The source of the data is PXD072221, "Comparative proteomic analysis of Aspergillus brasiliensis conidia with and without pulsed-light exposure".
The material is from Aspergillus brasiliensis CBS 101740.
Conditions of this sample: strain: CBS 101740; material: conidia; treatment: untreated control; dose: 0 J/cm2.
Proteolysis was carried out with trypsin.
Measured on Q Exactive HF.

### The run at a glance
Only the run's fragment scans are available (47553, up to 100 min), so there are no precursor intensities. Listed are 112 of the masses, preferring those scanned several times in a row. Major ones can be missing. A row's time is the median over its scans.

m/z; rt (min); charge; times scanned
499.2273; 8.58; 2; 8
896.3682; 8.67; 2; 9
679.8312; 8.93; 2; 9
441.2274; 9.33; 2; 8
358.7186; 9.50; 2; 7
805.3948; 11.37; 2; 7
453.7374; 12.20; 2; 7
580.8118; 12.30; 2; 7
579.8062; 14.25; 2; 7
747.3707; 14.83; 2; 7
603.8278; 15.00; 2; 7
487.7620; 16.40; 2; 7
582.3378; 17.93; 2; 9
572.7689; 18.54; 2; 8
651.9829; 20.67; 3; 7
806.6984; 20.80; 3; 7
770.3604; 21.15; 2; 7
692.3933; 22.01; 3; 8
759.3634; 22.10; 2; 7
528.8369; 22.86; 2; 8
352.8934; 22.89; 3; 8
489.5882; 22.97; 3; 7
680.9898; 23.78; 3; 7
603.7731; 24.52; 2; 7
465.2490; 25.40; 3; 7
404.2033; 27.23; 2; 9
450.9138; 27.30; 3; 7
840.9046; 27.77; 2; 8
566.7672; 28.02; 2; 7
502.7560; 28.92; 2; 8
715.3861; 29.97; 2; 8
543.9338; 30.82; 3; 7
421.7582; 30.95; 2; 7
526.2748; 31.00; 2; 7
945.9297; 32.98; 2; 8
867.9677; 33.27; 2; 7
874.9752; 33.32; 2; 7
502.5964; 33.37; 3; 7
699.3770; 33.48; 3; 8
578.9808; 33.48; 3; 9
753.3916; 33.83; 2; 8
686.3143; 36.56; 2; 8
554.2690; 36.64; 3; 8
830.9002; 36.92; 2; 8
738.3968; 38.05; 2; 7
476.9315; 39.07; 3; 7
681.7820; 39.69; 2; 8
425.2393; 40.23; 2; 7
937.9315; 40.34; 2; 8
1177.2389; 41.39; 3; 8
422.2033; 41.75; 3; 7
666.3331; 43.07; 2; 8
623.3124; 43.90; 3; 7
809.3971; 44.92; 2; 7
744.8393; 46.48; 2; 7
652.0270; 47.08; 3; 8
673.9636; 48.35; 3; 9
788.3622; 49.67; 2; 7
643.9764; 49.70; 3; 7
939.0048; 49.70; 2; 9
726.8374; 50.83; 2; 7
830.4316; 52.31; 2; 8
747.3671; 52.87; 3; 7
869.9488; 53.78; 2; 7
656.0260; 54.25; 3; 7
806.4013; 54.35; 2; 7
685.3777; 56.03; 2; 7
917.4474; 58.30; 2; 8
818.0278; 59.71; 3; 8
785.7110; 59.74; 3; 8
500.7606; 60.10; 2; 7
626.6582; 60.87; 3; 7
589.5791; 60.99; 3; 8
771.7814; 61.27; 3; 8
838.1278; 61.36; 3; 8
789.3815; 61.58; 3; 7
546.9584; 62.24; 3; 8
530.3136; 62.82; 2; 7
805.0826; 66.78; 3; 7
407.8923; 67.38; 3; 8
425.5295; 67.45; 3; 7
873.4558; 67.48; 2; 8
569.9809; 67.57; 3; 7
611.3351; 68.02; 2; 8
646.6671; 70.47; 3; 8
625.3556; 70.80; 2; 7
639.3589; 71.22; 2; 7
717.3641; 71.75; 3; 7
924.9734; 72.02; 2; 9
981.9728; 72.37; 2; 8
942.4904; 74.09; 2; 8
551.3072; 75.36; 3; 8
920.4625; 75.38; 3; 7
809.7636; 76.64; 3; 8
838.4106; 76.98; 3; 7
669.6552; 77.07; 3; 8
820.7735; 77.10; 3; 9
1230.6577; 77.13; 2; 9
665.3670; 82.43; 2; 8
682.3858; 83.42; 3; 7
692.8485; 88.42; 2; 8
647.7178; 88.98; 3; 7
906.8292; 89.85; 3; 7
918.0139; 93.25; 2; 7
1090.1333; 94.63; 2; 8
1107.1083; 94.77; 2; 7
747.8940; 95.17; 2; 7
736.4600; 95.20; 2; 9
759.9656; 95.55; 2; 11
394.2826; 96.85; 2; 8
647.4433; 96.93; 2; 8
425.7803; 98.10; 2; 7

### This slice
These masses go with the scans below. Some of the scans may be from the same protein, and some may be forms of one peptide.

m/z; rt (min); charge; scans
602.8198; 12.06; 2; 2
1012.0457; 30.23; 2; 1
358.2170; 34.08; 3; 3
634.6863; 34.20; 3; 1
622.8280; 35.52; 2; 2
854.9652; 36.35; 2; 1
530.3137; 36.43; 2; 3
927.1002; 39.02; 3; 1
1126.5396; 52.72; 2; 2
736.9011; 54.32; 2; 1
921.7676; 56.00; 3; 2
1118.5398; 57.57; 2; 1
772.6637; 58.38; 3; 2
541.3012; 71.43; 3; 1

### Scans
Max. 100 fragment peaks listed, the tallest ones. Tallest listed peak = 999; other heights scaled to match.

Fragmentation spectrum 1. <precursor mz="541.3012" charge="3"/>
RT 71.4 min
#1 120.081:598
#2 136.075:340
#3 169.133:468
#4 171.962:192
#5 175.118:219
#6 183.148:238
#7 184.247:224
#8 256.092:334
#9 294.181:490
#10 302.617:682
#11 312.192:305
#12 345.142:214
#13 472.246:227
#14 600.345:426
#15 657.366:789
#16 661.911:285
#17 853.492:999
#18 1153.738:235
Identified fragments: y1 +R 175.118 | y6 600.345 | y7 +G 657.366 | y9 +PV 853.492 | b4 345.142 | b3-H2O 256.092 | PIT-H2O internal 294.181 | PIT internal 312.192
Candidate peptides:
- DTGAPITIPVGPGTLGR (confidence 0.90)
Source protein: ATP synthase subunit beta (ASPBRDRAFT_228390, A0A1L9UZR1)

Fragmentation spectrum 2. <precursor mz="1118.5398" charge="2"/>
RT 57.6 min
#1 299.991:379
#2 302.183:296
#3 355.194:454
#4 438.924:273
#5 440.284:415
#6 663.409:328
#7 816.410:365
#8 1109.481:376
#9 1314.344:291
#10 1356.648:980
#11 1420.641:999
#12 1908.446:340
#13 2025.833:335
Identified fragments: y10 1109.481 | y13 +PTL 1420.641 | b8 816.410
Candidate peptides:
- IPSAVGYQPTLAVDM[Oxidation]GGMQER (confidence 0.45)
- IPSAVGYQPTLAVDMGGM[Oxidation]QER (confidence 0.15)
The fragments leave the site open.
Source protein: ATP synthase subunit beta (ASPBRDRAFT_228390, A0A1L9UZR1), if the peptide is right

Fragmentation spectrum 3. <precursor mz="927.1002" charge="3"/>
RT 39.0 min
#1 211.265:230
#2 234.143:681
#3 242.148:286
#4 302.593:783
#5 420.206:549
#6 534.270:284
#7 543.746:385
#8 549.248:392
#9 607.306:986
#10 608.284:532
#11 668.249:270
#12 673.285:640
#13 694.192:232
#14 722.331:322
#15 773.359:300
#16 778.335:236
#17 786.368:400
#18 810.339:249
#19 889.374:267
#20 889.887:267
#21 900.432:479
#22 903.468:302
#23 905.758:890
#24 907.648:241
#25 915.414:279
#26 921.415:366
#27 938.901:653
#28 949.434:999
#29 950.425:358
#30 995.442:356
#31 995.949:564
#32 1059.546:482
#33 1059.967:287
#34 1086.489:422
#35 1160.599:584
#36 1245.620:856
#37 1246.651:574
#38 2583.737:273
Identified fragments: y2 +SK 234.143 | y4 +GE 420.206 | y5 +E 549.248 | y8 +IQL 903.468 | y10 +GV 1059.546 | y11 +T 1160.599 | b6 673.285 | b7 +L 786.368 | b8 +Y 949.434 | b9 +H 1086.489 | b9 2+ 543.746 | b13 2+ 810.339 | b15 2+ +TG 889.374 | b16 2+ +V 938.901 | b17 2+ +I 995.442 | y7-NH3 773.359 | prec-CH4SO 3+ 905.758 | prec-NH3 3+ 921.415 | IQ internal 242.148 | b17 2+ isotope 995.949
Candidate peptides:
- TREGNDLYHEM[Oxidation]QETGVIQLEGESK (confidence 0.99)
Source protein: ATP synthase subunit beta (ASPBRDRAFT_228390, A0A1L9UZR1)

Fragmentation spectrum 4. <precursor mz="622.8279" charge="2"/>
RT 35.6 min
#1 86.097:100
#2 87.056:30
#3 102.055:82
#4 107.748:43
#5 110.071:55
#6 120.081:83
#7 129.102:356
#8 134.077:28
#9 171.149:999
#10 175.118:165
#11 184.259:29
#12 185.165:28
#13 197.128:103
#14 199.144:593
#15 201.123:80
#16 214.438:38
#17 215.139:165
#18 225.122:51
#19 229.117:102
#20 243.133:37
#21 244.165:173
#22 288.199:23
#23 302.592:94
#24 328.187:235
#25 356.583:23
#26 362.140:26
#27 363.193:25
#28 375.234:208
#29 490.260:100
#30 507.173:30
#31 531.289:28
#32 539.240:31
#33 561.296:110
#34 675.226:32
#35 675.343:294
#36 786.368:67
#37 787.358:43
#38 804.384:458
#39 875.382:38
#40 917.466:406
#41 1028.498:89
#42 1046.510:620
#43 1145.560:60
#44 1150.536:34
Identified fragments: y1 +R 175.118 | y2 +I 288.199 | y3 +S 375.234 | y4 +D 490.260 | y5 +A 561.296 | y6 +N 675.343 | y7 +E 804.384 | y8 +I 917.466 | y9 +E 1046.510 | b2 +VV 199.144 | b3 +E 328.187 | y7-H2O 786.368 | y7-NH3 787.358 | y9-H2O 1028.498 | a2 171.149 | SI internal 201.123 | EI-CO internal 215.139 | EI-H2O internal 225.122 | VE internal 229.117 | EI internal 243.133 | Imm-L/I 86.097 | Imm-N 87.056 | Imm-E 102.055
Candidate peptides:
- VVEIENADSIR (confidence 0.99)
Source protein: 60S ribosomal protein L20 (ASPBRDRAFT_40340, A0A1L9UTL2)

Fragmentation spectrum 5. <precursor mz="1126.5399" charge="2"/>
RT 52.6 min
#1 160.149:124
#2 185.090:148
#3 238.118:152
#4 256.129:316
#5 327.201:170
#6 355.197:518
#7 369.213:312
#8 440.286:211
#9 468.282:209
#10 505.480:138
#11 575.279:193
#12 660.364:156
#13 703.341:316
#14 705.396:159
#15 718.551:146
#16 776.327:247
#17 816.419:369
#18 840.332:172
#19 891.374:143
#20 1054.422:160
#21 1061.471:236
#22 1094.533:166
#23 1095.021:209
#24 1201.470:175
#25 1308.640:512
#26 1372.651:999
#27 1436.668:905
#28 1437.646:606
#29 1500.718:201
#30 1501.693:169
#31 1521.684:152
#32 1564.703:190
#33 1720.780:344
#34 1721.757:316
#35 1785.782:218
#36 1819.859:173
Identified fragments: y7 840.332 | y9 +VD 1054.422 | y13 1436.668 | y14 +Q 1564.703 | b4 369.213 | b5 +V 468.282 | b8 +GYQ 816.419 | y13-CH4SO 1372.651 | y14-CH4SO 1500.718 | y17-CH4SO 1819.859 | y20-NH3 2+ 1061.471 | a5 440.286 | prec-CH4SO 2+ 1094.533 | PSA-H2O internal 238.118 | PSA internal 256.129 | PSAV internal 355.197 | PSAVGY internal 575.279
Candidate peptides:
- IPSAVGYQPTLAVDM[Oxidation]GGM[Oxidation]QER (confidence 0.90)
Source protein: ATP synthase subunit beta (ASPBRDRAFT_228390, A0A1L9UZR1)

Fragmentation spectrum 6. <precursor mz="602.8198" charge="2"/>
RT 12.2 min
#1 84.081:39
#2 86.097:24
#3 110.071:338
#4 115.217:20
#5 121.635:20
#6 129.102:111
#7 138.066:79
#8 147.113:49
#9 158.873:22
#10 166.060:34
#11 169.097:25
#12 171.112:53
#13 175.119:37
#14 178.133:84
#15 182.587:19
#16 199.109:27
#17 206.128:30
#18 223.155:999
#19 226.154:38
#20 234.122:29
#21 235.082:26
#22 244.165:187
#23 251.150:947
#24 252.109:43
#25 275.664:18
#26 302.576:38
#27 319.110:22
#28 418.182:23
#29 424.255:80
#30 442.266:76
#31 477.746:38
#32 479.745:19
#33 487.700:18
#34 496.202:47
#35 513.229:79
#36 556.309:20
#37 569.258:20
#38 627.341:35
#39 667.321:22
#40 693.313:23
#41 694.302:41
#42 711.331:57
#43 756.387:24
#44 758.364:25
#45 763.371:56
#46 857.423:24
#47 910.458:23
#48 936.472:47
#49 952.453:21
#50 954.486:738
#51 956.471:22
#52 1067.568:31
Identified fragments: y1 +K 147.113 | y2 +P 244.165 | y4 +PT 442.266 | y5 +N 556.309 | y6 +A 627.341 | y7 +E 756.387 | y9 +PT 954.486 | y9 2+ 477.746 | y10 +L 1067.568 | b2 +HL 251.150 | b7 763.371 | y1-H2O 129.102 | y2-H2O 226.154 | y4-H2O 424.255 | y9-H2O 936.472 | a2 223.155 | PT-CO internal 171.112 | PT internal 199.109 | PTEAN internal 513.229 | Imm-K-NH3 84.081 | Imm-L/I 86.097 | Imm-H 110.071
Candidate peptides:
- HLPTEANPTPK (confidence 0.99)
Source protein: 60S ribosomal protein L20 (ASPBRDRAFT_40340, A0A1L9UTL2)

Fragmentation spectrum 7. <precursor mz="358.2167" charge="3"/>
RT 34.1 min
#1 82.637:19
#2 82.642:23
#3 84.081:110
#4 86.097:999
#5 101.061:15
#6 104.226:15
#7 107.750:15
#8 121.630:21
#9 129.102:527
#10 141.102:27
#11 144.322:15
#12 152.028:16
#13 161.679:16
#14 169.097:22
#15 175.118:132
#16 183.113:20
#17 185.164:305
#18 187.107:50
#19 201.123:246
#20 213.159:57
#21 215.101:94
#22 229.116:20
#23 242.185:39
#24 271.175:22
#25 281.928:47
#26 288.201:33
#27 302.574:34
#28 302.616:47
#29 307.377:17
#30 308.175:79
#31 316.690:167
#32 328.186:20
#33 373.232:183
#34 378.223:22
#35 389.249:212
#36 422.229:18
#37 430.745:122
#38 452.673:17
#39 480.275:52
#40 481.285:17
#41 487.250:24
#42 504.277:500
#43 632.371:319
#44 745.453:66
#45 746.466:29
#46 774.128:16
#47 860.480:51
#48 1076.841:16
Identified fragments: y1 +R 175.118 | y2 +I 288.201 | y3 +T 389.249 | y4 +D 504.277 | y5 +K 632.371 | y5 2+ 316.690 | y6 +L 745.453 | y6 2+ 373.232 | y7 +D 860.480 | y7 2+ 430.745 | y8 2+ +V 480.275 | b2 +LV 213.159 | b3 +D 328.186 | y2-NH3 271.175 | y4-NH3 487.250 | y5-NH3 2+ 308.175 | y7-NH3 2+ 422.229 | a2 185.164 | VD-CO internal 187.107 | DL-CO internal 201.123 | VD internal 215.101 | DL internal 229.116 | LK internal 242.185 | Imm-K-NH3 84.081 | Imm-L/I 86.097
Candidate peptides:
- LVDLKDTIR (confidence 0.99)
Source protein: ATP synthase subunit beta (ASPBRDRAFT_228390, A0A1L9UZR1)

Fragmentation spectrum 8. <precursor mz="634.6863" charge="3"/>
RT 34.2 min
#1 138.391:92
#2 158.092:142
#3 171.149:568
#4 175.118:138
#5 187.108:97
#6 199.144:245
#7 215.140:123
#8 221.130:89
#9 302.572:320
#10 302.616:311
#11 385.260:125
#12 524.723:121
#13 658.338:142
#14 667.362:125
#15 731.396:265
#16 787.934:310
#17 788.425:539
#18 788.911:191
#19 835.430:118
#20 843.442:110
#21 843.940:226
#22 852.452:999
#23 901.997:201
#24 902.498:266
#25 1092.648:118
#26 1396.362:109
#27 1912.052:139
Identified fragments: y12 2+ 731.396 | y13 2+ +I 787.934 | y14 2+ +E 852.452 | y15 2+ +V 901.997 | b2 +VV 199.144 | y14-H2O 2+ 843.442 | y14-NH3 2+ 843.940 | a2 171.149 | y15 2+ isotope 902.498
Candidate peptides:
- VVEIENADSIRRPYIK (confidence 0.90)
Source protein: 60S ribosomal protein L20 (ASPBRDRAFT_40340, A0A1L9UTL2)

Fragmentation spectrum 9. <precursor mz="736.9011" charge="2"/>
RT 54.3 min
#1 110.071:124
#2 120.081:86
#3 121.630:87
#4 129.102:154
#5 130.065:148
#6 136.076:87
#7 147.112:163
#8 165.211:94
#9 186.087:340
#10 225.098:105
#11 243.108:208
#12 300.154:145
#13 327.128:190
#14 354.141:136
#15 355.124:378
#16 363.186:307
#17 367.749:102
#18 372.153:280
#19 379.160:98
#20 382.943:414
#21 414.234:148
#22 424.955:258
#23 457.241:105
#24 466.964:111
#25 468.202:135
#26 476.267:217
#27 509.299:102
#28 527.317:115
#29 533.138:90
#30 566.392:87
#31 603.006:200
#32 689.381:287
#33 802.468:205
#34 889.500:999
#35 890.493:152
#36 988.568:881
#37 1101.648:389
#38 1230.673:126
Identified fragments: y1 +K 147.112 | y3 +SE 363.186 | y4 +I 476.267 | y6 +NV 689.381 | y7 +I 802.468 | y8 +S 889.500 | y9 +V 988.568 | y10 +I 1101.648 | b2 +AN 186.087 | b3 +G 243.108 | b4 +E 372.153 | y1-H2O 129.102 | b3-H2O 225.098 | b4-H2O 354.141 | b4-NH3 355.124 | b5-NH3 468.202 | GEI internal 300.154 | VSIN internal 414.234
Candidate peptides:
- ANGEIVSINVISEK (confidence 0.99)
Source protein: 60S ribosomal protein L20 (ASPBRDRAFT_40340, A0A1L9UTL2)

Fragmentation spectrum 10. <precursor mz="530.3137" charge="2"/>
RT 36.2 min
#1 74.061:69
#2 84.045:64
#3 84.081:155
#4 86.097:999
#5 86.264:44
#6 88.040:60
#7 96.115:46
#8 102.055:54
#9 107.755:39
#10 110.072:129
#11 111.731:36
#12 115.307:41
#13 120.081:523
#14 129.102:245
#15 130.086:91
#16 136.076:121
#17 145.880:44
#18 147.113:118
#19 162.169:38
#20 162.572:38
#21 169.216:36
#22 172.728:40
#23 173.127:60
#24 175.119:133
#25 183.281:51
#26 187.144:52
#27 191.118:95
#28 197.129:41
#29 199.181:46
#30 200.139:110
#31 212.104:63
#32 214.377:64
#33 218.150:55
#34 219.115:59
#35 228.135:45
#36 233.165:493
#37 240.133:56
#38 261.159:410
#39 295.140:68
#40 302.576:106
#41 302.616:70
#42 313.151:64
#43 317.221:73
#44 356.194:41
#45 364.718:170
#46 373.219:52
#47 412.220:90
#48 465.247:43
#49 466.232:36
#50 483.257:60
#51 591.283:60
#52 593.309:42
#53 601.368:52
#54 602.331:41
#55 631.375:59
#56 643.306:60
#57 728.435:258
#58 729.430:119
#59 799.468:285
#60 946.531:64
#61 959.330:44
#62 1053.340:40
Identified fragments: y1 +K 147.113 | y2 +A 218.150 | y3 +V 317.221 | y6 +NTV 631.375 | y7 +P 728.435 | y7 2+ 364.718 | y8 +A 799.468 | y9 +F 946.531 | b2 +IF 261.159 | y1-H2O 129.102 | y1-NH3 130.086 | y2-H2O 200.139 | a2 233.165 | FA-CO internal 191.118 | PN internal 212.104 | FA internal 219.115 | PNT-H2O internal 295.140 | PNT internal 313.151 | PNTV internal 412.220 | Imm-T 74.061 | Imm-K-NH3 84.081 | Imm-L/I 86.097 | Imm-F 120.081
Candidate peptides:
- IFAPNTVVAK (confidence 0.99)
Source protein: 60S ribosomal protein L20 (ASPBRDRAFT_40340, A0A1L9UTL2)

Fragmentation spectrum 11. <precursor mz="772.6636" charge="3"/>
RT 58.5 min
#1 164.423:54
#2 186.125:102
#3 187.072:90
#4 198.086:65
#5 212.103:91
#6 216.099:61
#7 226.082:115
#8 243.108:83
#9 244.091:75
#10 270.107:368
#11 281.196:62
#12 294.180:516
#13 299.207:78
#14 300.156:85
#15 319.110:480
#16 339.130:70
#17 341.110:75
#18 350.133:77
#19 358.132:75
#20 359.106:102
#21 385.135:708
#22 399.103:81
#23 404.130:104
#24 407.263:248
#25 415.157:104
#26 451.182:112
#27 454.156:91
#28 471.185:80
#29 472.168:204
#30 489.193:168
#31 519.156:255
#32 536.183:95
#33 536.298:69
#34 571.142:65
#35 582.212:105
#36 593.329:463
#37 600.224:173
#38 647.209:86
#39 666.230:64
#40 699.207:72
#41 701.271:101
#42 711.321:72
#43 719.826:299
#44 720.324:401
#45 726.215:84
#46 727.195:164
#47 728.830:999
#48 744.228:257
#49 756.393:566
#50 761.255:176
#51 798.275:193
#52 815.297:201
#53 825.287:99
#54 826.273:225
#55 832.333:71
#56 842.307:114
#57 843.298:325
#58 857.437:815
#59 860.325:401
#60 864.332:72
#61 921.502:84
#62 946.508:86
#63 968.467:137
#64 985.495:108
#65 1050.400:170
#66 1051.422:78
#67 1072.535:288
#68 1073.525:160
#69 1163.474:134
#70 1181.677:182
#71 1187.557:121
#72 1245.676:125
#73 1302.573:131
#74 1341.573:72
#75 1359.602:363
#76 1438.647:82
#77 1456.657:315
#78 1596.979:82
Identified fragments: no ion series assigned
Candidate peptides: none found

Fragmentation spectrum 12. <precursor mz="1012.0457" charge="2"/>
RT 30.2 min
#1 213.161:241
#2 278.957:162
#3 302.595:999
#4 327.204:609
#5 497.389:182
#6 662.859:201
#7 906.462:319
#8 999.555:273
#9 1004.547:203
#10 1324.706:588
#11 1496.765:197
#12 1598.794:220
Identified fragments: y9 999.555 | y12 +PID 1324.706 | y12 2+ 662.859 | y14 +GD 1496.765 | b2 +IV 213.161 | b3 +N 327.204
Candidate peptides:
- IVNVTGDPIDERGPVKADK (confidence 0.90)
Source protein: ATP synthase subunit beta (ASPBRDRAFT_228390, A0A1L9UZR1)

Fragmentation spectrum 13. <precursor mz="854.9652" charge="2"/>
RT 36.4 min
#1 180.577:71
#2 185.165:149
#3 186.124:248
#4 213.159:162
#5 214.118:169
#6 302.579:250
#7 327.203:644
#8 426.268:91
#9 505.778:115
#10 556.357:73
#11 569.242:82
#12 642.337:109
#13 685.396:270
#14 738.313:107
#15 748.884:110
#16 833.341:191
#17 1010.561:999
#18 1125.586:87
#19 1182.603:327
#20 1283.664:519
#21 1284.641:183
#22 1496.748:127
Compared with scan 12, this peptide measures about 314.16 Da lighter. The peaks in common include that scan's b2 and b3. Shifted by that mass, divided by the ion's charge: that scan's y9 to 685.396 (y6 here), y12 to 1010.561 (y9 here), y12 2+ to 505.778 (y9 2+ here), y14 to 1182.603 (y11 here).
Identified fragments: y5 556.357 | y6 +E 685.396 | y9 +PID 1010.561 | y9 2+ 505.778 | y10 +D 1125.586 | y11 +G 1182.603 | y12 +T 1283.664 | y12 2+ 642.337 | y14 +NV 1496.748 | y14 2+ 748.884 | b2 +IV 213.159 | b3 +N 327.203 | b4 +V 426.268 | a2 185.165 | VN-CO internal 186.124 | VN internal 214.118
Candidate peptides:
- IVNVTGDPIDERGPVK (confidence 0.99)
Source protein: ATP synthase subunit beta (ASPBRDRAFT_228390, A0A1L9UZR1)

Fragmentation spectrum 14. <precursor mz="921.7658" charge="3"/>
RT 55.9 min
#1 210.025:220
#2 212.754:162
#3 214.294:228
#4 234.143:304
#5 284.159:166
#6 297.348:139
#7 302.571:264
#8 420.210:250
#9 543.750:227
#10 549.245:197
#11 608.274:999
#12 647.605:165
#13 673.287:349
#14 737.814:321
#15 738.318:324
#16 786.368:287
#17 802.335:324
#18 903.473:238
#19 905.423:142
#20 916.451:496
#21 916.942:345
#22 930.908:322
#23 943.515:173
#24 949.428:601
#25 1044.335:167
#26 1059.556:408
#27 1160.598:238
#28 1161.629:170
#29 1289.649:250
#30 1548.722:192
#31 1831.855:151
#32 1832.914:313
Compared with scan 3, the neutral mass is about 16.00 Da lighter. Recurring here: scan 3's b8, b9 2+, y2, y4, y5, y8, y10 and y11. Moved by the same mass, divided by the ion's charge: scan 3's b13 2+ to 802.335, b16 2+ to 930.908.
Identified fragments: y2 +SK 234.143 | y4 +GE 420.210 | y5 +E 549.245 | y8 +IQL 903.473 | y10 +GV 1059.556 | y11 +T 1160.598 | y12 +E 1289.649 | y14 +MQ 1548.722 | b6 673.287 | b7 +L 786.368 | b8 +Y 949.428 | b9 2+ +H 543.750 | b10 2+ +E 608.274 | b12 2+ +MQ 737.814 | b13 2+ +E 802.335 | b16 2+ +TGV 930.908 | b12 2+ isotope 738.318
Candidate peptides:
- TREGNDLYHEMQETGVIQLEGESK (confidence 0.99)
Source protein: ATP synthase subunit beta (ASPBRDRAFT_228390, A0A1L9UZR1)

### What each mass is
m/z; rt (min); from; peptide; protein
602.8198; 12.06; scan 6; HLPTEANPTPK; 60S ribosomal protein L20 (A0A1L9UTL2)
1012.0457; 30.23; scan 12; IVNVTGDPIDERGPVKADK; ATP synthase subunit beta (A0A1L9UZR1)
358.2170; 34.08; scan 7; LVDLKDTIR; ATP synthase subunit beta (A0A1L9UZR1)
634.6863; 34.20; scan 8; VVEIENADSIRRPYIK; 60S ribosomal protein L20 (A0A1L9UTL2)
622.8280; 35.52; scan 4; VVEIENADSIR; 60S ribosomal protein L20 (A0A1L9UTL2)
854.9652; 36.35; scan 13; IVNVTGDPIDERGPVK; ATP synthase subunit beta (A0A1L9UZR1)
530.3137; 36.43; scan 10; IFAPNTVVAK; 60S ribosomal protein L20 (A0A1L9UTL2)
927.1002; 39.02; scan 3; TREGNDLYHEM[Oxidation]QETGVIQLEGESK; ATP synthase subunit beta (A0A1L9UZR1)
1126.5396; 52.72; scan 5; IPSAVGYQPTLAVDM[Oxidation]GGM[Oxidation]QER; ATP synthase subunit beta (A0A1L9UZR1)
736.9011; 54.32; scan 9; ANGEIVSINVISEK; 60S ribosomal protein L20 (A0A1L9UTL2)
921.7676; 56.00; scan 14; TREGNDLYHEMQETGVIQLEGESK; ATP synthase subunit beta (A0A1L9UZR1)
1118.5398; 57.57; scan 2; IPSAVGYQPTLAVDM[Oxidation]GGMQER (only a guess); ATP synthase subunit beta (A0A1L9UZR1), if the peptide is right
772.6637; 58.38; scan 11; unknown; -
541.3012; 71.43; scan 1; DTGAPITIPVGPGTLGR; ATP synthase subunit beta (A0A1L9UZR1)

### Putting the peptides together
- Scans 1, 3, 5, 7, 12, 13 and 14: 6 peptides of ATP synthase subunit beta (ASPBRDRAFT_228390, A0A1L9UZR1). These scans cover residues 115-150, 228-251, 312-332 and 468-476 of its 518 residues. Scan 2 may belong here too.
- Scans 4, 6, 8, 9 and 10: 5 peptides of 60S ribosomal protein L20 (ASPBRDRAFT_40340, A0A1L9UTL2). These scans cover residues 19-29, 35-44, 60-73 and 132-147 of its 179 residues.